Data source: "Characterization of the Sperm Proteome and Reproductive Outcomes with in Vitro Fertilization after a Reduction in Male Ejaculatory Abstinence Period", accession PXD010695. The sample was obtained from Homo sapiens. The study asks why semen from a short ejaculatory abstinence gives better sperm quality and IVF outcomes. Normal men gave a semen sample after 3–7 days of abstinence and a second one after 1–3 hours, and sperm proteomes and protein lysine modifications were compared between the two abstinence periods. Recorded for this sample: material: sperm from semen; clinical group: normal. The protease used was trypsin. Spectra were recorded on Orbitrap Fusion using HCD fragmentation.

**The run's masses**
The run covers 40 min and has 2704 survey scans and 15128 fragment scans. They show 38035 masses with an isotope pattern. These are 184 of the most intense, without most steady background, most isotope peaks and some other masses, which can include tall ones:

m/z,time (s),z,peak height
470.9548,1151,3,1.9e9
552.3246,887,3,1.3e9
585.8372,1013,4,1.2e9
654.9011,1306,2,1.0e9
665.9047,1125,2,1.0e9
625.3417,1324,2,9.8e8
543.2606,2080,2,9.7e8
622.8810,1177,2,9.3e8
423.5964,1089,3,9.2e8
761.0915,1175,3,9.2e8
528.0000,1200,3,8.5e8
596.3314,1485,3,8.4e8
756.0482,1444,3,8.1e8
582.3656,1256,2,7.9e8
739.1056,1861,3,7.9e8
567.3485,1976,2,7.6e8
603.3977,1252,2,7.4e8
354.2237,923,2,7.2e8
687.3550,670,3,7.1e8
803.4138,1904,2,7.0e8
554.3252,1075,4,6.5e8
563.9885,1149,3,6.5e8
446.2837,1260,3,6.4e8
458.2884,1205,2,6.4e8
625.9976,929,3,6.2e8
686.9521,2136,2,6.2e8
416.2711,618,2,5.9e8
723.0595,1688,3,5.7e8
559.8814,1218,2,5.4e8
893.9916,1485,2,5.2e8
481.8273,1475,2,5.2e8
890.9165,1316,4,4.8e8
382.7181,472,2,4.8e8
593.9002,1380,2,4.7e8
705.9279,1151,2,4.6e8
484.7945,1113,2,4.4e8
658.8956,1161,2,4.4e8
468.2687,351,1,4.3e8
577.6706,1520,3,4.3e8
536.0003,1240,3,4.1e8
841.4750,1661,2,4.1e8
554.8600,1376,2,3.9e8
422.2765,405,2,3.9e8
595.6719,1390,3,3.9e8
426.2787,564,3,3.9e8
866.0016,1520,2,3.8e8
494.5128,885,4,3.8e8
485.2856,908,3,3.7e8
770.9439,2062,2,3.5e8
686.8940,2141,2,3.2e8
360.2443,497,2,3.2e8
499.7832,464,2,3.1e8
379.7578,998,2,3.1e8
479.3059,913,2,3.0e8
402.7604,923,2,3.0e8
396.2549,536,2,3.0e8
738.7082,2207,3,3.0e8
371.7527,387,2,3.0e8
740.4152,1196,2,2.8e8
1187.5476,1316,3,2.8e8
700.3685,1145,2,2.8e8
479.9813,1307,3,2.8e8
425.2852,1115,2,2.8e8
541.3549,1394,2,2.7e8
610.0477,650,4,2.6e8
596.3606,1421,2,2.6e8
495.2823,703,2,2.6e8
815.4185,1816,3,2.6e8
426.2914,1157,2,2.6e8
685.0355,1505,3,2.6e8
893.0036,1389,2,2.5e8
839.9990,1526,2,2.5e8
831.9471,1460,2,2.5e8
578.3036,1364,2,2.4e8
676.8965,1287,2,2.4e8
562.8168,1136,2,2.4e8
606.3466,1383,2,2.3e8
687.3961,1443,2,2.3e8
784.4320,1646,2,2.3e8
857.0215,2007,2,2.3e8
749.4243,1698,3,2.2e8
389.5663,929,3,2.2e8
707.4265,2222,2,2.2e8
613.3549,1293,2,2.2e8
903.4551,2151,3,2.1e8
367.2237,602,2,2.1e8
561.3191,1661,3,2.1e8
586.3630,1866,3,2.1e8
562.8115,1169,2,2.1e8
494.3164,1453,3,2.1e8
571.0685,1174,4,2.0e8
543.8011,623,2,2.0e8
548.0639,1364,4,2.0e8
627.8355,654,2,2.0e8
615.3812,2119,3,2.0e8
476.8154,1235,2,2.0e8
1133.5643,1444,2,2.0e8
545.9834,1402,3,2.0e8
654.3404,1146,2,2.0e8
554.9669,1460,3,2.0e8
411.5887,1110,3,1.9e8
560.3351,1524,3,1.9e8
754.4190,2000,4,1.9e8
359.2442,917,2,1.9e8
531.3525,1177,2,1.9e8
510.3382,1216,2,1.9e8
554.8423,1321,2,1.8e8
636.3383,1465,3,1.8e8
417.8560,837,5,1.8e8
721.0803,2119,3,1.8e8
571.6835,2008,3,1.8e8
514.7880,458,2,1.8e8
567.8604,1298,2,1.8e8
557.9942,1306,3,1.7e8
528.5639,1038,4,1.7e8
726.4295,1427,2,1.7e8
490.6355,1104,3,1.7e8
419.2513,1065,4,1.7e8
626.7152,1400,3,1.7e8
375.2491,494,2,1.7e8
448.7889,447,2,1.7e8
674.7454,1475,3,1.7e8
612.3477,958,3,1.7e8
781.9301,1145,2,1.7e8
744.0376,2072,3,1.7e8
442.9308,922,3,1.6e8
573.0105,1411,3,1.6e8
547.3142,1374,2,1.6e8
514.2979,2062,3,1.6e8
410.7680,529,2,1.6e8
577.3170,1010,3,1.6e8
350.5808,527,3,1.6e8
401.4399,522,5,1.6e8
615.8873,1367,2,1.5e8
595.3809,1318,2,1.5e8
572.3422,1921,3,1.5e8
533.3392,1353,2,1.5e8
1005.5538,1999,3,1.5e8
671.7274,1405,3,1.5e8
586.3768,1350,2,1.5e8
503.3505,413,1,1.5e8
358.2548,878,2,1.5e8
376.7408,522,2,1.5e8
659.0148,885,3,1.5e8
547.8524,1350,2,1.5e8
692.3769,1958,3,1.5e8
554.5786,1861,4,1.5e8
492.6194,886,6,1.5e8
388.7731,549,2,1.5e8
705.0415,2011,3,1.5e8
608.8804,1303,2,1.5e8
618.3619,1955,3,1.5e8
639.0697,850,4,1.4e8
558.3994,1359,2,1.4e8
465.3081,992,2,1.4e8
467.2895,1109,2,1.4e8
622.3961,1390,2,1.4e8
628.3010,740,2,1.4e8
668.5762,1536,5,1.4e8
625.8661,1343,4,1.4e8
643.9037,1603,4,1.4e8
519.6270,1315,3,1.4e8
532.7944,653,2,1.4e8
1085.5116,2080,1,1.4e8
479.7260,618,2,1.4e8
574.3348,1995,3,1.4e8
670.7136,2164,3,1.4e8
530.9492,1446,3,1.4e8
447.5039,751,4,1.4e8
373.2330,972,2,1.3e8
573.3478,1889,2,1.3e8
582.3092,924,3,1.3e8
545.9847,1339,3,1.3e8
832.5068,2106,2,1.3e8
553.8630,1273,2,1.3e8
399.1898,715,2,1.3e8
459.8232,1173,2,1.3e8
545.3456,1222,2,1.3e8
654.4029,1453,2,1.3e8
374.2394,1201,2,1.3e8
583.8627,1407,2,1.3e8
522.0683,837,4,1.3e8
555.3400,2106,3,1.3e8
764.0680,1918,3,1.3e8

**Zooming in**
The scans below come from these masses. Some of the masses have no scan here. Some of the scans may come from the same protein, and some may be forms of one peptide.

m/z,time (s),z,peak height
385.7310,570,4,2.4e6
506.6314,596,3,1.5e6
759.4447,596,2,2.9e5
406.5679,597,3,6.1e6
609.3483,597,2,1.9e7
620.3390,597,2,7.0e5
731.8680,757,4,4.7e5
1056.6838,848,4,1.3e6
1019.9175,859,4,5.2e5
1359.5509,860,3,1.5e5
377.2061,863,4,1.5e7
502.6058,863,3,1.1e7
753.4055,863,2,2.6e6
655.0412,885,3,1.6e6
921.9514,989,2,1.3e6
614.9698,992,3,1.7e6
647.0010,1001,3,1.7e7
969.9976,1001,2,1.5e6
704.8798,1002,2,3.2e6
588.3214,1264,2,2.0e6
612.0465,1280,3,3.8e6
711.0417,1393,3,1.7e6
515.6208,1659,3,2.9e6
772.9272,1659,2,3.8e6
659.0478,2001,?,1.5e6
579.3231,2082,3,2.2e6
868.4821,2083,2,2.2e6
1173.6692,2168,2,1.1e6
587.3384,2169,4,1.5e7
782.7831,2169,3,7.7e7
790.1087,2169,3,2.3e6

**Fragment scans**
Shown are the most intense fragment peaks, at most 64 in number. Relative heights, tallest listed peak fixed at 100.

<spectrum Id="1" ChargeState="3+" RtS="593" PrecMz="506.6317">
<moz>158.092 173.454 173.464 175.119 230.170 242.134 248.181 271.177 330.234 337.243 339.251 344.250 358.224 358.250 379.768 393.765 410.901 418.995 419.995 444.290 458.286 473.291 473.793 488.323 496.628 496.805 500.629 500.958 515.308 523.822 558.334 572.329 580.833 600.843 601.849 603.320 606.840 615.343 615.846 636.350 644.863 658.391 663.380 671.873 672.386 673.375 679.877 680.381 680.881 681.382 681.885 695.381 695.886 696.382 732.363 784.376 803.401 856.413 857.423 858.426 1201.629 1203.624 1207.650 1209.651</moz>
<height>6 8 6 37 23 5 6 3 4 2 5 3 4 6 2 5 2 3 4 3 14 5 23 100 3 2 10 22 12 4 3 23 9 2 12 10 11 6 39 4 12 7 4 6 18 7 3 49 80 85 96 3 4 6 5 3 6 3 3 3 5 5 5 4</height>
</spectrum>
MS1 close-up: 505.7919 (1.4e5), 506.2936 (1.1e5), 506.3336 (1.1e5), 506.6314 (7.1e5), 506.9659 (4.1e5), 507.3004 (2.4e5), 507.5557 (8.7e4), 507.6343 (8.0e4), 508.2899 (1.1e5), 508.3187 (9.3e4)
Ion assignments: 175.119 = y1 +R; 603.320 = y5; 732.363 = y6 +E; 803.401 = y7 +A; 580.833 = y8++ +K[+229.1629]; 358.224 = b1 +[+229.1629]-Q; 358.250 = b2++ +K[+229.1629]; 393.765 = b3++ +A; 458.286 = b4++ +E; 515.308 = b5++ +N; 572.329 = b6++ +N; 615.846 = b7++ +S; 672.386 = b8++ +L; 158.092 = y1-NH3; 271.177 = y2-NH3; 606.840 = b7-H2O++; 663.380 = b8-H2O++; 330.234 = a1; 500.629 = parent-H2O+++; 500.958 = parent-NH3+++; 230.170 = cleaved tag
Sequence: [+229.1629]-QK[+229.1629]AENNSLR
Assignment confidence: almost certain
Could also be: n/a

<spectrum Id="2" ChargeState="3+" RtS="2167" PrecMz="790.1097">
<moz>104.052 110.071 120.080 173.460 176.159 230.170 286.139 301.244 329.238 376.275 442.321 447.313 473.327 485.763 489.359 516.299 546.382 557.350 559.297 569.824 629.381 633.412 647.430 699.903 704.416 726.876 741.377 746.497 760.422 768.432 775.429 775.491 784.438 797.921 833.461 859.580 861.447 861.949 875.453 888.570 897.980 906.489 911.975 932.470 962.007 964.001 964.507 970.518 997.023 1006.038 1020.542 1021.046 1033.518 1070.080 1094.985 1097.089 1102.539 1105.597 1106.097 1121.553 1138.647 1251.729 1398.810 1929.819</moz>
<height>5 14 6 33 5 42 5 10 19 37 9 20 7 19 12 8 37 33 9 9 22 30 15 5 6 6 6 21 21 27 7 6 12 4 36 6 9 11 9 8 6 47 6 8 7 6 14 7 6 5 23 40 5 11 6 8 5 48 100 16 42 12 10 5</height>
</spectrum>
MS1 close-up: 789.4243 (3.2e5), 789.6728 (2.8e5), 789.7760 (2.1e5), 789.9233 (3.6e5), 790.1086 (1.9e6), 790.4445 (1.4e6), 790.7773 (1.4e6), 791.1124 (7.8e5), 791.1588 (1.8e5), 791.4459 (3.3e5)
Ion assignments: -
Sequence: no peptide assigned

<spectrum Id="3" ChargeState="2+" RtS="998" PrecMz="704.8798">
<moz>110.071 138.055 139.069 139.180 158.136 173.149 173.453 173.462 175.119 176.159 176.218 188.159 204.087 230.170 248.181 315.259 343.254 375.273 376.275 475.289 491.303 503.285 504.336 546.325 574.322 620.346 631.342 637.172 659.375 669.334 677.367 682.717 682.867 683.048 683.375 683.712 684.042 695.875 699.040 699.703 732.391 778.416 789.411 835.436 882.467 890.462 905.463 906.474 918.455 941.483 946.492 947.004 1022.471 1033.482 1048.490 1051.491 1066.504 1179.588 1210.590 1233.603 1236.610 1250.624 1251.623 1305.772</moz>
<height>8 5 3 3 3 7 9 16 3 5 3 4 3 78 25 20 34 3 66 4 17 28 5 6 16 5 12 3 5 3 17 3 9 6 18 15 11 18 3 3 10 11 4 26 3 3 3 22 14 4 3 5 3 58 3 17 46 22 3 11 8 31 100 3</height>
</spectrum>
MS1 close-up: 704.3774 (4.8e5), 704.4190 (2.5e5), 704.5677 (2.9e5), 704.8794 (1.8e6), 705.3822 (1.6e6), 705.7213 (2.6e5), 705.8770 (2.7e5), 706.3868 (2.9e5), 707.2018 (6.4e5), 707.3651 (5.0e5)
Ion assignments: -
Sequence: unknown

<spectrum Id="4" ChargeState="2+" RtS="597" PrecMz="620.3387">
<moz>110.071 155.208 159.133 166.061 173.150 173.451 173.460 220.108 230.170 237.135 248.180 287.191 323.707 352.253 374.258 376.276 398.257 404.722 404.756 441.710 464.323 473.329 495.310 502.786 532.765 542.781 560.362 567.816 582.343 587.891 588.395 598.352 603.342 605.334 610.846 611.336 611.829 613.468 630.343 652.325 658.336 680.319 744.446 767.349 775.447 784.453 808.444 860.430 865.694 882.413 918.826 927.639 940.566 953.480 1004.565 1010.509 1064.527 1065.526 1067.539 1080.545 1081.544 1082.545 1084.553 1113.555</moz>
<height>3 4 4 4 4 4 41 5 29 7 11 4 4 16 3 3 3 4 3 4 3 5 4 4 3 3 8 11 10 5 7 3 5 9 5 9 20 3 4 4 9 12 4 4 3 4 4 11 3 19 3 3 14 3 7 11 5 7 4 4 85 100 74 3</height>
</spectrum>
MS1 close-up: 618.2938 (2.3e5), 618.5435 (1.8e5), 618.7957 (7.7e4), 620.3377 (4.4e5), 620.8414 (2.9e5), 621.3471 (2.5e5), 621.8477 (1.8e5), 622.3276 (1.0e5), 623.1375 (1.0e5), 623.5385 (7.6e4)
Ion assignments: 376.276 = y1 +K[+229.1629]; 473.329 = y2 +P; 560.362 = y3 +S; 953.480 = y6 +NQE[+21.9819]; 287.191 = b1 +[+229.1629]-G; 680.319 = b4 +NQE[+21.9819]; 767.349 = b5 +S; 652.325 = a4; 611.336 = parent-H2O++; 611.829 = parent-NH3++; 230.170 = cleaved tag
Sequence: [+229.1629]-GNQESPK[+229.1629] and a sodium ion in place of a proton (+21.982 Da), position not fixed by the fragments
Assignment confidence: less likely
Could also be: n/a

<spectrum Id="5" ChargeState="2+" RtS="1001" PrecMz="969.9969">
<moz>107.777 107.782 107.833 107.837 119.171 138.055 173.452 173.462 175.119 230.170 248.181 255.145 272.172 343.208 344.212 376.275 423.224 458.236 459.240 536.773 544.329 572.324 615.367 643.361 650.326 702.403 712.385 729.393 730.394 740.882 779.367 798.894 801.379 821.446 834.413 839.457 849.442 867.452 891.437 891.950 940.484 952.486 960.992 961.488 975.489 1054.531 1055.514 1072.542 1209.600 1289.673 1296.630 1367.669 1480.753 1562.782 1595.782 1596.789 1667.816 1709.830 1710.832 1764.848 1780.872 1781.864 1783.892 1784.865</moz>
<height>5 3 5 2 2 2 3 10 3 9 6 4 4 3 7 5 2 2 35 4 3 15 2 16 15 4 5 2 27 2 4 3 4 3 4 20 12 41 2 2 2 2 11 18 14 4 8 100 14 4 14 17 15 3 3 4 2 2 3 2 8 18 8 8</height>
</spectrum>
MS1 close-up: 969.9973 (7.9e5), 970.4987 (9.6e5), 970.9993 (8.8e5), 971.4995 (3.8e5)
Ion assignments: 175.119 = y1 +R; 272.172 = y2 +P; 343.208 = y3 +A; 650.326 = y6 +GSY; 779.367 = y7 +E; 975.489 = y9 +PV; 1072.542 = y10 +P; 536.773 = y10++; 1209.600 = y11 +H; 1296.630 = y12 +S; 1367.669 = y13 +A; 1480.753 = y14 +I; 740.882 = y14++; 1595.782 = y15 +D; 344.212 = b1 +[+229.1629]-N; 459.240 = b2 +D; 572.324 = b3 +I; 643.361 = b4 +A; 730.394 = b5 +S; 867.452 = b6 +H; 1289.673 = b10; 1596.789 = b13 +GSY; 798.894 = b13++; 1667.816 = b14 +A; 834.413 = b14++; 255.145 = y2-NH3; 1054.531 = y10-H2O; 1055.514 = y10-NH3; 712.385 = b5-H2O; 849.442 = b6-H2O; 544.329 = a3; 615.367 = a4; 702.403 = a5; 839.457 = a6; 960.992 = parent-H2O++; 961.488 = parent-NH3++; 423.224 = int PPVE; 230.170 = cleaved tag
Sequence: [+229.1629]-NDIASHPPVEGSYAPR
Assignment confidence: almost certain
Could also be: n/a

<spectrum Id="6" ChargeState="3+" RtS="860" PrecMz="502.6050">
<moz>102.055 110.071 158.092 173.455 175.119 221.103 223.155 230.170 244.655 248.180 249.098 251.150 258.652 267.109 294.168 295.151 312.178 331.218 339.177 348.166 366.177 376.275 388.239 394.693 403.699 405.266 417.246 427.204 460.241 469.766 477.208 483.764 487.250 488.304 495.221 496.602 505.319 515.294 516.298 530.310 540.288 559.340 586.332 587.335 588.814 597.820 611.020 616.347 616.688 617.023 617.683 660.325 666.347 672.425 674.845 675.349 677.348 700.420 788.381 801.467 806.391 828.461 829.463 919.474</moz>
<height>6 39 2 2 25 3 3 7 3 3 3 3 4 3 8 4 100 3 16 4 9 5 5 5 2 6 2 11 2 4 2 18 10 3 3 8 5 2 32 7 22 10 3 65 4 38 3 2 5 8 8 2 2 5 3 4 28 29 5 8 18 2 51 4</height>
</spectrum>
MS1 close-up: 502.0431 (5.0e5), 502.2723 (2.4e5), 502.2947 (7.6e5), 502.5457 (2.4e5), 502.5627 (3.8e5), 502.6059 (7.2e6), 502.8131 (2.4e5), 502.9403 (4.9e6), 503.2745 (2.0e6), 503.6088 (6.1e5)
Ion assignments: 175.119 = y1 +R; 312.178 = y2 +H; 427.204 = y3 +D; 540.288 = y4 +L; 677.348 = y5 +H; 339.177 = y5++; 806.391 = y6 +E; 403.699 = y6++; 919.474 = y7 +L; 460.241 = y7++; 331.218 = b1 +[+229.1629]-T; 388.239 = b2 +G; 516.298 = b3 +Q; 587.335 = b4 +A; 700.420 = b5 +L; 829.463 = b6 +E; 483.764 = b7++ +H; 597.820 = b9++ +LD; 666.347 = b10++ +H; 158.092 = y1-NH3; 294.168 = y2-H2O; 295.151 = y2-NH3; 660.325 = y5-NH3; 788.381 = y6-H2O; 394.693 = y6-H2O++; 487.250 = y8-NH3++; 588.814 = b9-H2O++; 488.304 = a3; 559.340 = a4; 672.425 = a5; 801.467 = a6; 496.602 = parent-H2O+++; 223.155 = int HL-CO; 249.098 = int EH-H2O; 251.150 = int HL; 267.109 = int EH; 366.177 = int HLD; 495.221 = int EHLD; 102.055 = imm(E); 110.071 = imm(H); 230.170 = cleaved tag
Sequence: [+229.1629]-TGQALEHLDHR
Assignment confidence: almost certain
Could also be: n/a

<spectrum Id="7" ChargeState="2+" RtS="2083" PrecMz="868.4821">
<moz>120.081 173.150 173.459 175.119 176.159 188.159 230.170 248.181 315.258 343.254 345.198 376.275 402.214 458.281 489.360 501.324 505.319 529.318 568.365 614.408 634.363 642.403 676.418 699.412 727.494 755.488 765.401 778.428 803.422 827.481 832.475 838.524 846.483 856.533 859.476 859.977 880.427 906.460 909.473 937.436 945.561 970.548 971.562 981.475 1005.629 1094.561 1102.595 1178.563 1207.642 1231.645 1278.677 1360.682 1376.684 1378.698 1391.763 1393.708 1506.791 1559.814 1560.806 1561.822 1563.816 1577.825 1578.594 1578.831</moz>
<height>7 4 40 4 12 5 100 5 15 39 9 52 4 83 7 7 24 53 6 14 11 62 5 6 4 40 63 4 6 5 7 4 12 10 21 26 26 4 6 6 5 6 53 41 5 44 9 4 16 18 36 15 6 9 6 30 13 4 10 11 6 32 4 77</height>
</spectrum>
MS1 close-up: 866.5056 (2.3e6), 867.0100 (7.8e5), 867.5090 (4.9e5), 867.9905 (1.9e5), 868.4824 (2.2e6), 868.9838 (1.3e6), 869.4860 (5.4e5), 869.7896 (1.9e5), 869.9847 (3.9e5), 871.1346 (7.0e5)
Ion assignments: 376.275 = y1 +K[+229.1629]; 505.319 = y2 +E; 634.363 = y3 +E; 765.401 = y4 +M; 880.427 = y5 +D; 981.475 = y6 +T; 1094.561 = y7 +L; 1207.642 = y8 +I; 1278.677 = y9 +A; 1393.708 = y10 +D; 343.254 = b1 +[+229.1629]-L; 458.281 = b2 +D; 529.318 = b3 +A; 642.403 = b4 +I; 755.488 = b5 +L; 856.533 = b6 +T; 971.562 = b7 +D; 1102.595 = b8 +M; 1231.645 = b9 +E; 1360.682 = b10 +E; 1376.684 = y10-NH3; 838.524 = b6-H2O; 315.258 = a1; 501.324 = a3; 614.408 = a4; 727.494 = a5; 859.476 = parent-H2O++; 230.170 = cleaved tag; 859.977 = parent-H2O++ isotope
Sequence: [+229.1629]-LDAILTDMEEK[+229.1629]
Assignment confidence: almost certain
Could also be: n/a
Another precursor seems to contribute: [+229.1629]-DGLAQLMC[+57.0215]ELK[+229.1629], 2+, precursor 868.48. Ions: 489.360 = y2; 778.428 = y4; 827.481 = b6; 909.473 = y5; 1391.763 = y10

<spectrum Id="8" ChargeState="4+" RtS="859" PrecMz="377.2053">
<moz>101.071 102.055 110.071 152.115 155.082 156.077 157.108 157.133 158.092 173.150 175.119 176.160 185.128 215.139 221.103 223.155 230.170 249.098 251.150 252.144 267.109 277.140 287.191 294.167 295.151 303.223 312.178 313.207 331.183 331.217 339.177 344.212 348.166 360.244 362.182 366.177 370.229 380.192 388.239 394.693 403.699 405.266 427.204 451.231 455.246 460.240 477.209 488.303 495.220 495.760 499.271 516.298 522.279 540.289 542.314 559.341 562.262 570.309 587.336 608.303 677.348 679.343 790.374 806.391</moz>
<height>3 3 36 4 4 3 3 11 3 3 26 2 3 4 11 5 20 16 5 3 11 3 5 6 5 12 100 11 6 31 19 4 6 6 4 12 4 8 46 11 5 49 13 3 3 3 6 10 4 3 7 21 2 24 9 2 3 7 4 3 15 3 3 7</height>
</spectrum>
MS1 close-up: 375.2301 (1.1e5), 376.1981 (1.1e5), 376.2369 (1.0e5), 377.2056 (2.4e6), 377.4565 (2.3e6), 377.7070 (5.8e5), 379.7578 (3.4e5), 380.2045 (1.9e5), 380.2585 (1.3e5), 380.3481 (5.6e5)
The same neutral mass as scan 6, in a different charge state and at about the same time. The peaks in common include that scan's y2, y3, y4, y5, y5++, y6, y6++ and y7++.
Ion assignments: 175.119 = y1 +R; 312.178 = y2 +H; 427.204 = y3 +D; 540.289 = y4 +L; 677.348 = y5 +H; 339.177 = y5++; 806.391 = y6 +E; 403.699 = y6++; 460.240 = y7++ +L; 495.760 = y8++ +A; 331.217 = b1 +[+229.1629]-T; 388.239 = b2 +G; 516.298 = b3 +Q; 587.336 = b4 +A; 157.108 = y1-H2O; 158.092 = y1-NH3; 294.167 = y2-H2O; 295.151 = y2-NH3; 522.279 = y4-H2O; 394.693 = y6-H2O++; 451.231 = y7-H2O++; 370.229 = b2-H2O; 499.271 = b3-NH3; 570.309 = b4-NH3; 303.223 = a1; 360.244 = a2; 488.303 = a3; 559.341 = a4; 157.133 = int AL-CO; 185.128 = int AL; 223.155 = int HL-CO; 249.098 = int EH-H2O; 251.150 = int HL; 267.109 = int EH; 362.182 = int LEH-H2O; 366.177 = int HLD; 380.192 = int LEH; 495.220 = int EHLD; 101.071 = imm(Q); 102.055 = imm(E); 110.071 = imm(H); 230.170 = cleaved tag
Sequence: [+229.1629]-TGQALEHLDHR
Assignment confidence: almost certain
Could also be: n/a

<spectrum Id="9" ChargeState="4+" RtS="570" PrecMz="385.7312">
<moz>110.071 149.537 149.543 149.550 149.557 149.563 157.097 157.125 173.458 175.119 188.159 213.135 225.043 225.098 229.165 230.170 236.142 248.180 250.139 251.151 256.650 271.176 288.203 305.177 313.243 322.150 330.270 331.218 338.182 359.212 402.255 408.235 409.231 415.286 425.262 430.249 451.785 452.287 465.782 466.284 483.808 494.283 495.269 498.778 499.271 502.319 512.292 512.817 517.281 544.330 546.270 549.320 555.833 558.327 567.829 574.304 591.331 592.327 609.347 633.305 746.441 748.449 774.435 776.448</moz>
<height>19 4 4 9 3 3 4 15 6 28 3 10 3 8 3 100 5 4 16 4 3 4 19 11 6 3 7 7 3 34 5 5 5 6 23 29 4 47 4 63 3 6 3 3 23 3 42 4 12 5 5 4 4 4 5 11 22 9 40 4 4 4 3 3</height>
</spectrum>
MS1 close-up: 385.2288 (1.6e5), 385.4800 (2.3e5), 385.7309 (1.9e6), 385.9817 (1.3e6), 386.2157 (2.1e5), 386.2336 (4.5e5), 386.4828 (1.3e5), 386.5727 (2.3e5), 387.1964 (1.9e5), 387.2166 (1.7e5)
Ion assignments: 175.119 = y1 +R; 288.203 = y2 +L; 425.262 = y3 +H; 213.135 = y3++; 512.292 = y4 +S; 256.650 = y4++; 609.347 = y5 +P; 305.177 = y5++; 483.808 = y6++ +K[+229.1629]; 555.833 = y8++ +SG; 359.212 = b1 +[+229.1629]-E; 430.249 = b2 +A; 517.281 = b3 +S; 574.304 = b4 +G; 466.284 = b5++ +K[+229.1629]; 558.327 = b7++ +PS; 271.176 = y2-NH3; 408.235 = y3-NH3; 494.283 = y4-H2O; 495.269 = y4-NH3; 591.331 = y5-H2O; 499.271 = b3-H2O; 549.320 = b7-H2O++; 331.218 = a1; 402.255 = a2; 225.098 = int SH; 251.151 = int HL; 322.150 = int PSH; 338.182 = int SHL; 415.286 = int GK[+229.1629]; 502.319 = int SGK[+229.1629]; 110.071 = imm(H); 230.170 = cleaved tag
Sequence: [+229.1629]-EASGK[+229.1629]PSHLR
Assignment confidence: almost certain
Could also be: n/a

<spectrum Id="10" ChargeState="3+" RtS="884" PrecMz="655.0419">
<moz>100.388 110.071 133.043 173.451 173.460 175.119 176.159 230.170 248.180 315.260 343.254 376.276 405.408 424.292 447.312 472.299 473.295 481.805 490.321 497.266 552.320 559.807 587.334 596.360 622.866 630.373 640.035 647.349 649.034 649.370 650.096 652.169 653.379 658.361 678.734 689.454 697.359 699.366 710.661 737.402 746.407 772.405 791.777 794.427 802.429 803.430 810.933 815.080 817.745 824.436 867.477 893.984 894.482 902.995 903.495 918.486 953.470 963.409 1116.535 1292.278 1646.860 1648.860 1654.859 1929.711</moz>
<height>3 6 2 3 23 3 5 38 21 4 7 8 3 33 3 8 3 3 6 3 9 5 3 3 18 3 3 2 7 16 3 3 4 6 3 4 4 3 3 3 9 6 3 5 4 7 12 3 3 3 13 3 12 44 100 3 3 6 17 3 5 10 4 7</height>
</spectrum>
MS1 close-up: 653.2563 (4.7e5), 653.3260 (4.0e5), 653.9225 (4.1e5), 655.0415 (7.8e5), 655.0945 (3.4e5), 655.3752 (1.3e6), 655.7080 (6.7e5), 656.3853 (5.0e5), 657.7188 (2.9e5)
Ion assignments: 376.276 = y1 +K[+229.1629]; 490.321 = y2 +N; 424.292 = y3++ +K[+229.1629]; 481.805 = y4++ +D; 596.360 = y6++ +TQ; 653.379 = y7++ +N; 746.407 = y9++ +GE; 810.933 = y10++ +E; 343.254 = b1 +[+229.1629]-L; 472.299 = b2 +E; 658.361 = b4 +GE; 772.405 = b5 +N; 1116.535 = b8 +TQD; 737.402 = b9++ +K[+229.1629]; 794.427 = b10++ +N; 473.295 = y2-NH3; 802.429 = y10-NH3++; 315.260 = a1; 649.034 = parent-H2O+++; 649.370 = parent-NH3+++; 587.334 = int DK[+229.1629]N; 230.170 = cleaved tag
Sequence: [+229.1629]-LEGENTQDK[+229.1629]NK[+229.1629]
Assignment confidence: almost certain
Could also be: n/a

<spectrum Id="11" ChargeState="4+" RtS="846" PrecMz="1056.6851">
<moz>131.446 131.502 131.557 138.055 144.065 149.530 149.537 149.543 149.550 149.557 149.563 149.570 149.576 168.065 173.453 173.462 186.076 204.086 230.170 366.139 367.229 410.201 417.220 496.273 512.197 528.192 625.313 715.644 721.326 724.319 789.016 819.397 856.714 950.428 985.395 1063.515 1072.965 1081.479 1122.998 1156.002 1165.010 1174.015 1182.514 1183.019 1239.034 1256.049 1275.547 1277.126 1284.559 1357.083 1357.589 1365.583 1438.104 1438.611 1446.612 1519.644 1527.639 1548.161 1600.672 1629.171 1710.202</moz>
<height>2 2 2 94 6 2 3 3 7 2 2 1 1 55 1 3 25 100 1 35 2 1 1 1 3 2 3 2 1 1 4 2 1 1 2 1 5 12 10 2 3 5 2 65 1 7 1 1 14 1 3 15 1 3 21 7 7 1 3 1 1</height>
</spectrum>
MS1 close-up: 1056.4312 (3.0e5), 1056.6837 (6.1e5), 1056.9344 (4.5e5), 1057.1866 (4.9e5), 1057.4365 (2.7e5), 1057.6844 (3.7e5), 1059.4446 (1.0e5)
Ion assignments: 417.220 = y4; 724.319 = y6 +C[+57.0215]F; 985.395 = y8 +C[+57.0215]T; 367.229 = b1 +[+229.1629]-H; 496.273 = b2 +E; 625.313 = b3 +E; 819.397 = b5 +GH; 410.201 = b5++; 950.428 = b6 +M; 1063.515 = b7 +L; 1519.644 = y13-H2O; 138.055 = HexNAc fragment oxonium; 144.065 = HexNAc fragment oxonium; 168.065 = HexNAc-2H2O oxonium; 186.076 = HexNAc-H2O oxonium; 204.086 = HexNAc oxonium; 366.139 = HexHexNAc oxonium; 512.197 = HexHexNAcFuc oxonium; 528.192 = Hex2HexNAc oxonium; 721.326 = Y0+++; 789.016 = Y1+++; 856.714 = Y2+++; 1081.479 = Y0++; 1183.019 = Y1++; 1256.049 = Y1+Fuc++; 1284.559 = Y2++; 1357.589 = Y2+Fuc++; 1365.583 = Y3++; 1446.612 = Y4++; 1527.639 = Y5++; 230.170 = cleaved tag
Sequence: [+229.1629]-HEEGHMLNC[+57.0215]TC[+57.0215]FGQGR plus an N-glycan near 2061 Da; its composition is open, taking the precursor as the M+1 isotope peak
Assignment confidence: highly likely
Could also be: n/a

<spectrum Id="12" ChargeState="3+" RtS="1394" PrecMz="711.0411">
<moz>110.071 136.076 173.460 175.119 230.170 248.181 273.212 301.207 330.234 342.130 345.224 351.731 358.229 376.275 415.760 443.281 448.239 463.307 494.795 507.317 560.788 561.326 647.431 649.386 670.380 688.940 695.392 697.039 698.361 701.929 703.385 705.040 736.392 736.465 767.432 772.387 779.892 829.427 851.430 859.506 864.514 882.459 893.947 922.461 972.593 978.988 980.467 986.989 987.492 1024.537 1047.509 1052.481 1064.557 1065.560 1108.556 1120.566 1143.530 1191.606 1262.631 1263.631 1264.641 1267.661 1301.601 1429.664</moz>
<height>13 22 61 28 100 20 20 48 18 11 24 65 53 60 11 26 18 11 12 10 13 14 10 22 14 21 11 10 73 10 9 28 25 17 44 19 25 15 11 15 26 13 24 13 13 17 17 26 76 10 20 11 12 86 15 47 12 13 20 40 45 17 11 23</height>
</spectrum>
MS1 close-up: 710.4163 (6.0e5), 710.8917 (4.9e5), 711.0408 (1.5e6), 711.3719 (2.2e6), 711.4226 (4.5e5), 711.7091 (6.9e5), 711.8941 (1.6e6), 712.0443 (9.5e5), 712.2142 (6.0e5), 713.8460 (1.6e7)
Ion assignments: 175.119 = y1 +R; 345.224 = y3 +GL; 736.392 = y6 +YVE; 851.430 = y7 +D; 980.467 = y8 +E; 1143.530 = y9 +Y; 1301.601 = y11 +GT; 1429.664 = y12 +Q; 351.731 = b2++ +[+229.1629]-K[+229.1629]D; 415.760 = b3++ +Q; 494.795 = b5++ +GT; 698.361 = b8++ +YED; 779.892 = b9++ +Y; 829.427 = b10++ +V; 893.947 = b11++ +E; 922.461 = b12++ +G; 705.040 = parent-H2O+++; 136.076 = imm(Y); 230.170 = cleaved tag
Sequence: [+229.1629]-K[+229.1629]DQGTYEDYVEGLR
Assignment confidence: almost certain
Could also be: n/a

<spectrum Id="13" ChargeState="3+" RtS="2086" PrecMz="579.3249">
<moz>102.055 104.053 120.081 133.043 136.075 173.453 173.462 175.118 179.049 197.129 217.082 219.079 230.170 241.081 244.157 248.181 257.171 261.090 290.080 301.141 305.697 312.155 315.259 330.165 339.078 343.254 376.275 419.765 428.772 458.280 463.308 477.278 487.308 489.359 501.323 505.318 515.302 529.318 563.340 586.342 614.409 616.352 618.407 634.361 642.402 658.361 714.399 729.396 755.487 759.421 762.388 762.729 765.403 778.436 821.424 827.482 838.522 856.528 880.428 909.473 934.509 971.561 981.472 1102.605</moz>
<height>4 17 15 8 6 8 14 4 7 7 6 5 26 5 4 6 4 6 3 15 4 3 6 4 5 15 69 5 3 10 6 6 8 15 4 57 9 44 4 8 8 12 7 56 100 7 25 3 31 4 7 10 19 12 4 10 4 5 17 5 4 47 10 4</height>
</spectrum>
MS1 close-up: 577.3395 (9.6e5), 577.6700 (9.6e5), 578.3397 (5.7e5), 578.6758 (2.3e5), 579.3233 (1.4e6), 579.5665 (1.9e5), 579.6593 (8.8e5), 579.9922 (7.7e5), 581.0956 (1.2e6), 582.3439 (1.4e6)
The same neutral mass as scan 7, at another charge and at about the same time. The peaks in common include that scan's b7, b8, y1, y2, y3, y4, y5 and y6.
Ion assignments: 376.275 = y1 +K[+229.1629]; 505.318 = y2 +E; 634.361 = y3 +E; 765.403 = y4 +M; 880.428 = y5 +D; 981.472 = y6 +T; 343.254 = b1 +[+229.1629]-L; 458.280 = b2 +D; 529.318 = b3 +A; 642.402 = b4 +I; 755.487 = b5 +L; 856.528 = b6 +T; 971.561 = b7 +D; 1102.605 = b8 +M; 487.308 = y2-H2O; 244.157 = y2-H2O++; 616.352 = y3-H2O; 838.522 = b6-H2O; 315.259 = a1; 501.323 = a3; 614.409 = a4; 217.082 = int TD; 261.090 = int ME; 312.155 = int LTD-H2O; 330.165 = int LTD; 102.055 = imm(E); 104.053 = imm(M); 230.170 = cleaved tag
Sequence: [+229.1629]-LDAILTDMEEK[+229.1629]
Assignment confidence: almost certain
Could also be: n/a
Another precursor seems to contribute: [+229.1629]-DGLAQLMC[+57.0215]ELK[+229.1629], 3+, precursor 579.32. Ions: 489.359 = y2; 515.302 = b3; 586.342 = b4; 618.407 = y3; 714.399 = b5; 778.436 = y4; 827.482 = b6; 909.473 = y5

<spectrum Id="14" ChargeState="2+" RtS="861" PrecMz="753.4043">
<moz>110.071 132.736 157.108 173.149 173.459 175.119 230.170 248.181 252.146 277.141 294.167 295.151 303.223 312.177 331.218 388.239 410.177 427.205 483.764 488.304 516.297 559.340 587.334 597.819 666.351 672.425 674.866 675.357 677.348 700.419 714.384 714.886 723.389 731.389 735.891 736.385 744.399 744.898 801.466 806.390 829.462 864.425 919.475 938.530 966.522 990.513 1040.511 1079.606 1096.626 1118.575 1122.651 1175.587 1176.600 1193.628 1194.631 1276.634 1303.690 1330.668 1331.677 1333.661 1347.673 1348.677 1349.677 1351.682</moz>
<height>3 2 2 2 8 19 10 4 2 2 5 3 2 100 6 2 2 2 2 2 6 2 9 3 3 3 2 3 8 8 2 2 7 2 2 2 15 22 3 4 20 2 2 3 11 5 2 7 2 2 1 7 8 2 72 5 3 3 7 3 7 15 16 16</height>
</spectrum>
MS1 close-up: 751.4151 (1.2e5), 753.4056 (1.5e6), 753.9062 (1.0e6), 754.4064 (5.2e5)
The same neutral mass as scan 6, at another charge and at about the same time. Recurring here: scan 6's b9++, b10++, y1, y2, y3, y5, y6 and y7.
Ion assignments: 175.119 = y1 +R; 312.177 = y2 +H; 427.205 = y3 +D; 677.348 = y5 +HL; 806.390 = y6 +E; 919.475 = y7 +L; 990.513 = y8 +A; 1118.575 = y9 +Q; 1175.587 = y10 +G; 331.218 = b1 +[+229.1629]-T; 388.239 = b2 +G; 516.297 = b3 +Q; 587.334 = b4 +A; 700.419 = b5 +L; 829.462 = b6 +E; 966.522 = b7 +H; 483.764 = b7++; 1079.606 = b8 +L; 1194.631 = b9 +D; 597.819 = b9++; 666.351 = b10++ +H; 157.108 = y1-H2O; 294.167 = y2-H2O; 295.151 = y2-NH3; 410.177 = y3-NH3; 303.223 = a1; 488.304 = a3; 559.340 = a4; 672.425 = a5; 801.466 = a6; 938.530 = a7; 744.399 = parent-H2O++; 744.898 = parent-NH3++; 110.071 = imm(H); 230.170 = cleaved tag; 1176.600 = y10 isotope
Sequence: [+229.1629]-TGQALEHLDHR
Assignment confidence: almost certain
Could also be: n/a

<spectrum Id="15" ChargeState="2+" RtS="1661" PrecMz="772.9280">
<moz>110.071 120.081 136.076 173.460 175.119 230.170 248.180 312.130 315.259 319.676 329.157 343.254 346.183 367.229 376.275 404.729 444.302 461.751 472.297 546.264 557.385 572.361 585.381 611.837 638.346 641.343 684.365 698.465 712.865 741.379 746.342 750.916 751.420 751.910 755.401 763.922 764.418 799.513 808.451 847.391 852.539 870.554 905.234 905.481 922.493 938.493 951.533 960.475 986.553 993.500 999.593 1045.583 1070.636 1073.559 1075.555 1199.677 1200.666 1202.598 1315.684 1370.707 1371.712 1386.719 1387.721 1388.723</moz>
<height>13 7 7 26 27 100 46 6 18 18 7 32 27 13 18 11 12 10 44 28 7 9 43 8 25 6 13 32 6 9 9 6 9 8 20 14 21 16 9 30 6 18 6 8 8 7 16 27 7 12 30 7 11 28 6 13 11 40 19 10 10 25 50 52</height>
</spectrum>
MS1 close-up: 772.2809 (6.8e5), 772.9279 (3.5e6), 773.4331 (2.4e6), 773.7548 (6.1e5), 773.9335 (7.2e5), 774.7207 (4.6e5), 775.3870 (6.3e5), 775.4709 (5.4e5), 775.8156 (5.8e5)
Ion assignments: 175.119 = y1 +R; 346.183 = y3 +GN; 546.264 = y5 +AE; 746.342 = y7 +AE; 847.391 = y8 +T; 960.475 = y9 +I; 1073.559 = y10 +L; 1202.598 = y11 +E; 343.254 = b1 +[+229.1629]-L; 472.297 = b2 +E; 585.381 = b3 +L; 698.465 = b4 +I; 799.513 = b5 +T; 870.554 = b6 +A; 999.593 = b7 +E; 1070.636 = b8 +A; 1199.677 = b9 +E; 329.157 = y3-NH3; 852.539 = b6-H2O; 315.259 = a1; 444.302 = a2; 557.385 = a3; 763.922 = parent-H2O++; 764.418 = parent-NH3++; 230.170 = cleaved tag
Sequence: [+229.1629]-LELITAEAEGNR
Assignment confidence: almost certain
Could also be: n/a

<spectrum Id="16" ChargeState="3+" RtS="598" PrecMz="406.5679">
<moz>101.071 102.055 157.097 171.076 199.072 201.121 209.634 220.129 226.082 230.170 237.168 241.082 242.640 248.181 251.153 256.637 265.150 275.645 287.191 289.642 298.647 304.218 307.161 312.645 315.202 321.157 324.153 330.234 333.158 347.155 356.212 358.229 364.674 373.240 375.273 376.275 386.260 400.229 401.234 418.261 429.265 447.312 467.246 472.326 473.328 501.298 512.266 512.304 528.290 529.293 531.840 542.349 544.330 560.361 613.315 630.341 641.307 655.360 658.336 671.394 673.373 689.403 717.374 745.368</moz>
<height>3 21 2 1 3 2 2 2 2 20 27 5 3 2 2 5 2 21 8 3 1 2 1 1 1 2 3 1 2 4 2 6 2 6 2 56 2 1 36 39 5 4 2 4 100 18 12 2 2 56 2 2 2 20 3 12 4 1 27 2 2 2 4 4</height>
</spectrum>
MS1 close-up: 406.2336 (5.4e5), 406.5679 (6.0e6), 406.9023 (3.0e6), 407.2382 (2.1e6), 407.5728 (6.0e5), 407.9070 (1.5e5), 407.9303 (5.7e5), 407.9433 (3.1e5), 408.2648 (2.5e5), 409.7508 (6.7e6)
Ion assignments: 376.275 = y1 +K[+229.1629]; 473.328 = y2 +P; 237.168 = y2++; 560.361 = y3 +S; 689.403 = y4 +E; 287.191 = b1 +[+229.1629]-G; 401.234 = b2 +N; 529.293 = b3 +Q; 658.336 = b4 +E; 745.368 = b5 +S; 542.349 = y3-H2O; 671.394 = y4-H2O; 400.229 = y5-H2O++; 512.266 = b3-NH3; 641.307 = b4-NH3; 373.240 = a2; 501.298 = a3; 630.341 = a4; 717.374 = a5; 101.071 = imm(Q); 102.055 = imm(E); 230.170 = cleaved tag
Sequence: [+229.1629]-GNQESPK[+229.1629]
Assignment confidence: almost certain
Could also be: n/a

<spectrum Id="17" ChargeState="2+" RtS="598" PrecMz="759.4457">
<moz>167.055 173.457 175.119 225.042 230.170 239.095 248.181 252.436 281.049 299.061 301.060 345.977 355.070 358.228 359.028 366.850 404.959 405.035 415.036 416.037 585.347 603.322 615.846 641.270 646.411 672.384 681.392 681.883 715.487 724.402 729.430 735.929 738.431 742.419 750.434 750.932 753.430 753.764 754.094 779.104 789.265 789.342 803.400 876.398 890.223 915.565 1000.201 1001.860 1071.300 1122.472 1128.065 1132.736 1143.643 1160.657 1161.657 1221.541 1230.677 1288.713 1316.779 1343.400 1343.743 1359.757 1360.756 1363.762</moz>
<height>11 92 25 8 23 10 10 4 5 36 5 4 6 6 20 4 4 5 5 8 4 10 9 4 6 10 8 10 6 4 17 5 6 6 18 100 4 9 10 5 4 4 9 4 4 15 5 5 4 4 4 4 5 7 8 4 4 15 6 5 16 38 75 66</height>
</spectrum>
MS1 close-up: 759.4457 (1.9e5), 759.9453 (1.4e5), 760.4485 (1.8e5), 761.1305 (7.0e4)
The same neutral mass as scan 1, in a different charge state and at about the same time. The peaks in common include scan 1's b1, b7++, b8++, y1, y5 and y7.
Ion assignments: 175.119 = y1 +R; 603.322 = y5; 803.400 = y7 +AE; 1160.657 = y8 +K[+229.1629]; 358.228 = b1 +[+229.1629]-Q; 715.487 = b2 +K[+229.1629]; 915.565 = b4 +AE; 1143.643 = b6 +NN; 1230.677 = b7 +S; 615.846 = b7++; 672.384 = b8++ +L; 750.434 = parent-H2O++; 750.932 = parent-NH3++; 230.170 = cleaved tag; 1161.657 = y8 isotope
Sequence: [+229.1629]-QK[+229.1629]AENNSLR
Assignment confidence: almost certain
Could also be: n/a

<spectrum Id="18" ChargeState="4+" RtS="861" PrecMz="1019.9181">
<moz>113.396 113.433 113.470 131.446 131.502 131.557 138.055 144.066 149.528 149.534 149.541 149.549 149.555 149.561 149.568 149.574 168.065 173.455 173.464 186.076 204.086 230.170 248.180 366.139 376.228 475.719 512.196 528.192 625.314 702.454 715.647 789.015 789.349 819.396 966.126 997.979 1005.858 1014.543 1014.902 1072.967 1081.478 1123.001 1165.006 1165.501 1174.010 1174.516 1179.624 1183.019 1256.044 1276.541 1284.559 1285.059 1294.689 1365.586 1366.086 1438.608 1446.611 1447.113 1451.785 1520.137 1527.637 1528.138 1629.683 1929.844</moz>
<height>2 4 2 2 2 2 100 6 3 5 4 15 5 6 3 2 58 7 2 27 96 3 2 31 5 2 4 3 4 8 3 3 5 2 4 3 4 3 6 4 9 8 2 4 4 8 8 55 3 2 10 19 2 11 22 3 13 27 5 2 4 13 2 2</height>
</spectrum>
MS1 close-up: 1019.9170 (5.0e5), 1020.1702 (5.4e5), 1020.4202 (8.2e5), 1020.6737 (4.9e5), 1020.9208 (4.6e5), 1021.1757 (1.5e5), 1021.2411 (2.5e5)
Ion assignments: 625.314 = b3 +[+229.1629]-HEE; 819.396 = b5 +GH; 475.719 = b6++ +M; 138.055 = HexNAc fragment oxonium; 144.066 = HexNAc fragment oxonium; 168.065 = HexNAc-2H2O oxonium; 186.076 = HexNAc-H2O oxonium; 204.086 = HexNAc oxonium; 366.139 = HexHexNAc oxonium; 512.196 = HexHexNAcFuc oxonium; 528.192 = Hex2HexNAc oxonium; 789.015 = Y1+++; 1081.478 = Y0++; 1183.019 = Y1++; 1256.044 = Y1+Fuc++; 1284.559 = Y2++; 1365.586 = Y3++; 1446.611 = Y4++; 1527.637 = Y5++; 230.170 = cleaved tag; 789.349 = Y1+++ isotope; 1285.059 = Y2++ isotope; 1366.086 = Y3++ isotope; 1447.113 = Y4++ isotope; 1528.138 = Y5++ isotope
Sequence: [+229.1629]-HEEGHMLNC[+57.0215]TC[+57.0215]FGQGR, glycosylated (about 1915 Da of glycan, composition uncertain)
Assignment confidence: highly likely
Could also be: n/a

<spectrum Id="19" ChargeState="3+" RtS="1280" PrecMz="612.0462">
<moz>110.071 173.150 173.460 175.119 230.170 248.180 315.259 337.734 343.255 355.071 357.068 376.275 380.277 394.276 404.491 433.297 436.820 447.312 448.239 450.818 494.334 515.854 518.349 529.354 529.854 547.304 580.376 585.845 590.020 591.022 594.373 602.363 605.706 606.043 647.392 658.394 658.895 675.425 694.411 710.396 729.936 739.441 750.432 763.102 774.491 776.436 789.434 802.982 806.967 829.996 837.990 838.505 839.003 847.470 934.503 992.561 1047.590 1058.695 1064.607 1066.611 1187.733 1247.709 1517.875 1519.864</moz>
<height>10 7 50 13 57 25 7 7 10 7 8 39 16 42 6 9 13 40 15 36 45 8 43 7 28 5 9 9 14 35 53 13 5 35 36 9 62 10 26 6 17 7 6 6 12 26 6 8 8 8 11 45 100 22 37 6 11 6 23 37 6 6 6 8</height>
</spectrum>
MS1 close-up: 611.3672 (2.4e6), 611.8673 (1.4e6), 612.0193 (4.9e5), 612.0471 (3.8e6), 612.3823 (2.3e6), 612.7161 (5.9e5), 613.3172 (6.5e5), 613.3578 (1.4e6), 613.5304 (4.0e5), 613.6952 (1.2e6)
Ion assignments: 376.275 = y1 +K[+229.1629]; 447.312 = y2 +A; 518.349 = y3 +A; 647.392 = y4 +E; 776.436 = y5 +E; 847.470 = y6 +A; 934.503 = y7 +S; 1047.590 = y8 +L; 1247.709 = y10 +SL; 337.734 = b2++ +[+229.1629]-K[+229.1629]S; 394.276 = b3++ +L; 450.818 = b4++ +L; 494.334 = b5++ +S; 1058.695 = b6 +A; 529.854 = b6++; 1187.733 = b7 +E; 594.373 = b7++; 658.895 = b8++ +E; 694.411 = b9++ +A; 729.936 = b10++ +A; 606.043 = parent-H2O+++; 230.170 = cleaved tag
Sequence: [+229.1629]-K[+229.1629]SLLSAEEAAK[+229.1629]
Assignment confidence: almost certain
Could also be: n/a

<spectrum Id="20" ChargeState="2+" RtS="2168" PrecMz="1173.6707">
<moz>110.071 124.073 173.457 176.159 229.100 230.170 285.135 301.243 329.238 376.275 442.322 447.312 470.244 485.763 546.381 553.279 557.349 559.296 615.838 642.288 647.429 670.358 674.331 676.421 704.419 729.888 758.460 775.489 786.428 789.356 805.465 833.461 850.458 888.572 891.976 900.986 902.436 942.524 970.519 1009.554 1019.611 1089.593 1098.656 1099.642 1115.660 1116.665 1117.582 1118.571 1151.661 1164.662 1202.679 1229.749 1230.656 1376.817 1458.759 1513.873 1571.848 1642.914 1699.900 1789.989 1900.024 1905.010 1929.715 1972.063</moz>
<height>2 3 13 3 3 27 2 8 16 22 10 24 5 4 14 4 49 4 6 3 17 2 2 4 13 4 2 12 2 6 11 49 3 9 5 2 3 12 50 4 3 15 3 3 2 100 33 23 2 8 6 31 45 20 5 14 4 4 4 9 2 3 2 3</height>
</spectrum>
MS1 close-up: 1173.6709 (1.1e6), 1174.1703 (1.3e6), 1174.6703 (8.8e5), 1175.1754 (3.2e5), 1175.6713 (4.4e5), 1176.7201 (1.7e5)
Ion assignments: 376.275 = y1 +K[+229.1629]; 447.312 = y2 +A; 546.381 = y3 +V; 647.429 = y4 +T; 775.489 = y5 +Q; 888.572 = y6 +L; 1019.611 = y7 +M; 1116.665 = y8 +P; 1229.749 = y9 +L; 1376.817 = y10 +F; 1513.873 = y11 +H; 1642.914 = y12 +E; 1789.989 = y13 +F; 1905.010 = y14 +D; 1009.554 = y15++ +L; 329.238 = b1 +[+229.1629]-V; 442.322 = b2 +L; 557.349 = b3 +D; 704.419 = b4 +F; 833.461 = b5 +E; 970.519 = b6 +H; 1117.582 = b7 +F; 615.838 = b8++ +L; 1458.759 = b10 +PM; 729.888 = b10++; 1571.848 = b11 +L; 786.428 = b11++; 1699.900 = b12 +Q; 850.458 = b12++; 900.986 = b13++ +T; 1900.024 = b14 +V; 758.460 = y5-NH3; 1098.656 = y8-H2O; 1099.642 = y8-NH3; 891.976 = b13-H2O++; 301.243 = a1; 676.421 = a4; 805.465 = a5; 942.524 = a6; 1089.593 = a7; 1164.662 = parent-H2O++; 229.100 = int PM; 285.135 = int HF; 470.244 = int PMLQ; 670.358 = int PMLQTV; 110.071 = imm(H); 230.170 = cleaved tag
Sequence: [+229.1629]-VLDFEHFLPMLQTVAK[+229.1629]
Assignment confidence: almost certain
Could also be: n/a

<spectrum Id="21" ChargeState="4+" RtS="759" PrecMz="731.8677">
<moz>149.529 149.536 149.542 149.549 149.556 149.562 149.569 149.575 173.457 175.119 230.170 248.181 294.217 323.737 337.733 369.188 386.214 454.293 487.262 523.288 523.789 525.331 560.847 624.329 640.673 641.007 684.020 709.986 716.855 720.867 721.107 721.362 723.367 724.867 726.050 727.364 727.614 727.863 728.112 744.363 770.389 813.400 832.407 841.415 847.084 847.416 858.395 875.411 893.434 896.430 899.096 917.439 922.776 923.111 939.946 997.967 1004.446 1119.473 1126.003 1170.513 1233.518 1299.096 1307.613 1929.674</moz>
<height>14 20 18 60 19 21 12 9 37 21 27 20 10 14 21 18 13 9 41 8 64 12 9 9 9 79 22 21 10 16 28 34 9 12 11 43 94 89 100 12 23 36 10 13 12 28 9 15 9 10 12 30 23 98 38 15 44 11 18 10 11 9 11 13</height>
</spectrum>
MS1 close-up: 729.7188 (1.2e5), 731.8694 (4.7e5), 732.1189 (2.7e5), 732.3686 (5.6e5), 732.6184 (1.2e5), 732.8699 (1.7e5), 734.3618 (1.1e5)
Ion assignments: 175.119 = y1 +R; 386.214 = y3 +PN; 487.262 = y4 +T; 744.363 = y6 +QE; 875.411 = y7 +M; 1004.446 = y8 +E; 1119.473 = y9 +D; 1233.518 = y10 +N; 896.430 = y13++ +NSK[+229.1629]; 939.946 = y14++ +S; 1126.003 = y17++ +PC[+57.0215]D; 294.217 = b1++ +[+229.1629]-K[+229.1629]; 337.733 = b2++ +S; 523.789 = b5++ +PC[+57.0215]D; 624.329 = b7++ +SN; 641.007 = b11+++; 684.020 = b12+++ +E; 770.389 = b14+++ +MQ; 813.400 = b15+++ +E; 847.084 = b16+++ +T; 369.188 = y3-NH3; 727.364 = parent-H2O++++; 727.614 = parent-NH3++++; 230.170 = cleaved tag; 727.863 = parent-NH3++++ isotope; 728.112 = parent-NH3++++ 2nd isotope; 847.416 = b16+++ isotope
Sequence: [+229.1629]-K[+229.1629]SPC[+57.0215]DSNSK[+229.1629]NDEMQETPNR
Assignment confidence: almost certain
Could also be: n/a

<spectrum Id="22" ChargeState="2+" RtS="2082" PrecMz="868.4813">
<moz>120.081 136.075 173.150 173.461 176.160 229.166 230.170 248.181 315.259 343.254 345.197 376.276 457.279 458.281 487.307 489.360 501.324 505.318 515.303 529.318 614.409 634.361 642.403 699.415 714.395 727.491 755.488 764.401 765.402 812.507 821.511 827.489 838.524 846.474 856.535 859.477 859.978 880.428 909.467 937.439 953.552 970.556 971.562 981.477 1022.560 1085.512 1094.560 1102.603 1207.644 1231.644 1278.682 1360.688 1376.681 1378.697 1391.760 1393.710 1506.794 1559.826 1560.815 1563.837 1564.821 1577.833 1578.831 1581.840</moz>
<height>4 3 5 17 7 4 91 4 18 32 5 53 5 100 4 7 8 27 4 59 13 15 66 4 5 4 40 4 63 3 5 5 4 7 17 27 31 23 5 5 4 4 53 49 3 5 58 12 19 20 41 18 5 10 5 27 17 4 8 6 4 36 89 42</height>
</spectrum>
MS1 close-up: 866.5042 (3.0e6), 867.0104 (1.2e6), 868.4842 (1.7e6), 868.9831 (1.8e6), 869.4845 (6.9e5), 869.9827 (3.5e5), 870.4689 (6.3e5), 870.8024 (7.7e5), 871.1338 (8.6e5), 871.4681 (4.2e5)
The same precursor as scan 7 and at about the same time. Shared peaks include scan 7's y3, y4, y5, y6, y7, y8, y9 and y10.
Ion assignments: 376.276 = y1 +K[+229.1629]; 505.318 = y2 +E; 634.361 = y3 +E; 765.402 = y4 +M; 880.428 = y5 +D; 981.477 = y6 +T; 1094.560 = y7 +L; 1207.644 = y8 +I; 1278.682 = y9 +A; 1393.710 = y10 +D; 343.254 = b1 +[+229.1629]-L; 458.281 = b2 +D; 529.318 = b3 +A; 642.403 = b4 +I; 755.488 = b5 +L; 856.535 = b6 +T; 971.562 = b7 +D; 1102.603 = b8 +M; 1231.644 = b9 +E; 1360.688 = b10 +E; 487.307 = y2-H2O; 1376.681 = y10-NH3; 838.524 = b6-H2O; 953.552 = b7-H2O; 315.259 = a1; 501.324 = a3; 614.409 = a4; 727.491 = a5; 859.477 = parent-H2O++; 230.170 = cleaved tag; 859.978 = parent-H2O++ isotope
Sequence: [+229.1629]-LDAILTDMEEK[+229.1629]
Assignment confidence: almost certain
Could also be: n/a
Another precursor seems to contribute: [+229.1629]-DGLAQLMC[+57.0215]ELK[+229.1629], 2+, precursor 868.48. Ions: 489.360 = y2; 515.303 = b3; 714.395 = b5; 1022.560 = y6; 1391.760 = y10

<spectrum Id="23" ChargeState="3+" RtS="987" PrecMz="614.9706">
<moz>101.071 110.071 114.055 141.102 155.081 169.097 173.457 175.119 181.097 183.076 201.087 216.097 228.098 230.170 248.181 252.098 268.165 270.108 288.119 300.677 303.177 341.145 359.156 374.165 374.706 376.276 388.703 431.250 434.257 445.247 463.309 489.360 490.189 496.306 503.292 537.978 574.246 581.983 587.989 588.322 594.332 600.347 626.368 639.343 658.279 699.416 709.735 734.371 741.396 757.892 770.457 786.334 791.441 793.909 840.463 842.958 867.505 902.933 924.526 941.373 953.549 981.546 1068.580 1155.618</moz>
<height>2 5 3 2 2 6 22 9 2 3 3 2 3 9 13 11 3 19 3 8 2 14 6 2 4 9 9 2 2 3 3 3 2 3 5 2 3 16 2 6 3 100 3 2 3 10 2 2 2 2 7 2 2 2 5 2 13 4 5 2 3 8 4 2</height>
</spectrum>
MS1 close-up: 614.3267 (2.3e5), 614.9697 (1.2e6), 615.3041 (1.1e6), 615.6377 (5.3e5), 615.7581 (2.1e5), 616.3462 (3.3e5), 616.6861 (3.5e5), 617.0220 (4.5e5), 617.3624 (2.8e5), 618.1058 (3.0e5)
Ion assignments: 175.119 = y1 +R; 303.177 = y2 +Q; 503.292 = y4 +TV; 600.347 = y5 +P; 300.677 = y5++; 699.416 = y6 +V; 770.457 = y7 +A; 867.505 = y8 +P; 434.257 = y8++; 924.526 = y9 +G; 981.546 = y10 +G; 1068.580 = y11 +S; 1155.618 = y12 +S; 114.055 = b1 +[+42.0106]-A; 201.087 = b2 +S; 288.119 = b3 +S; 359.156 = b4 +A; 574.246 = b6 +QS; 183.076 = b2-H2O; 270.108 = b3-H2O; 341.145 = b4-H2O; 141.102 = int PA-CO; 155.081 = int GP; 169.097 = int PA; 216.097 = int QS; 268.165 = int PAV; 374.165 = int SSAQ; 101.071 = imm(Q)
Sequence: [+42.0106]-ASSAQSGGSSGGPAVPTVQR
Assignment confidence: almost certain
Could also be: n/a

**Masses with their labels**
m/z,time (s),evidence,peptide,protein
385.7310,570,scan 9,[+229.1629]-EASGK[+229.1629]PSHLR,ODAD3
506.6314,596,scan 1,[+229.1629]-QK[+229.1629]AENNSLR,TSGA10
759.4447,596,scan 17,[+229.1629]-QK[+229.1629]AENNSLR,TSGA10
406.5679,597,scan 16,[+229.1629]-GNQESPK[+229.1629],FN1
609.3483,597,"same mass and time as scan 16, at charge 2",[+229.1629]-GNQESPK[+229.1629],FN1
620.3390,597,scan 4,"[+229.1629]-GNQESPK[+229.1629] and a sodium ion in place of a proton (+21.982 Da), position not fixed by the fragments (only a guess)","FN1, if the peptide is right"
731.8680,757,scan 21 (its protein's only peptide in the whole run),[+229.1629]-K[+229.1629]SPC[+57.0215]DSNSK[+229.1629]NDEMQETPNR,SPANXN5 (rests on one peptide)
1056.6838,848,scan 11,"[+229.1629]-HEEGHMLNC[+57.0215]TC[+57.0215]FGQGR carrying about 2061 Da of N-glycan of unsettled composition, taking the precursor as the M+1 isotope peak",FN1
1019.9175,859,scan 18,"[+229.1629]-HEEGHMLNC[+57.0215]TC[+57.0215]FGQGR with an N-glycan of about 1915 Da, composition not settled",FN1
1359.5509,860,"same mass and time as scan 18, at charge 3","[+229.1629]-HEEGHMLNC[+57.0215]TC[+57.0215]FGQGR, glycosylated (about 1915 Da of glycan, composition uncertain)",FN1
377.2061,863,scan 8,[+229.1629]-TGQALEHLDHR,ODAD3
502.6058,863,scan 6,[+229.1629]-TGQALEHLDHR,ODAD3
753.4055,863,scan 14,[+229.1629]-TGQALEHLDHR,ODAD3
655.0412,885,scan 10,[+229.1629]-LEGENTQDK[+229.1629]NK[+229.1629],SND1
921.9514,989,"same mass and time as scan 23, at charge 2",[+42.0106]-ASSAQSGGSSGGPAVPTVQR,SND1
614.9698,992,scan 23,[+42.0106]-ASSAQSGGSSGGPAVPTVQR,SND1
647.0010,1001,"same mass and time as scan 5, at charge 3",[+229.1629]-NDIASHPPVEGSYAPR,SND1
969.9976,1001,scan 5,[+229.1629]-NDIASHPPVEGSYAPR,SND1
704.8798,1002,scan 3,no label,-
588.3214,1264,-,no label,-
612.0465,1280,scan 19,[+229.1629]-K[+229.1629]SLLSAEEAAK[+229.1629],SND1
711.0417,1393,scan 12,[+229.1629]-K[+229.1629]DQGTYEDYVEGLR,MYL6
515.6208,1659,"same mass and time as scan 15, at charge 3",[+229.1629]-LELITAEAEGNR,TSGA10
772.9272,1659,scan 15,[+229.1629]-LELITAEAEGNR,TSGA10
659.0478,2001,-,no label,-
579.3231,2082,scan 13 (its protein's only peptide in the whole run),[+229.1629]-LDAILTDMEEK[+229.1629],PHYKPL (rests on one peptide)
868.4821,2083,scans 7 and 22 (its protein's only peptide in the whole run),[+229.1629]-LDAILTDMEEK[+229.1629],PHYKPL (rests on one peptide)
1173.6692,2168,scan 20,[+229.1629]-VLDFEHFLPMLQTVAK[+229.1629],MYL6
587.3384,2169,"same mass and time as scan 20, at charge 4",[+229.1629]-VLDFEHFLPMLQTVAK[+229.1629],MYL6
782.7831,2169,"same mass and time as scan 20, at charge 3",[+229.1629]-VLDFEHFLPMLQTVAK[+229.1629],MYL6
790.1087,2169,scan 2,no label,-

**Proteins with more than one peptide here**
- Scans 1, 15 and 17: 2 peptides of Testis-specific gene 10 protein (TSGA10, Q9BZW7). These scans cover residues 196-204 and 443-454 of its 698 residues.
- Scans 5, 10, 19 and 23: 4 peptides of Staphylococcal nuclease domain-containing protein 1 (SND1, Q7KZF4). These scans cover residues 2-21, 378-388, 641-651 and 716-731 of its 910 residues.
- Scans 6, 8, 9 and 14: 2 peptides of Outer dynein arm-docking complex subunit 3 (ODAD3, A5D8V7). These scans cover residues 31-40 and 146-156 of its 595 residues.
- Scans 11, 16 and 18: 2 peptides of Fibronectin (FN1, P02751). These scans cover residues 535-550 and 1071-1077 of its 2477 residues. Scan 4 may belong here too.
- Scans 12 and 20: 2 peptides of Myosin light polypeptide 6 (MYL6, P60660). These scans cover residues 64-79 and 81-94 of its 151 residues.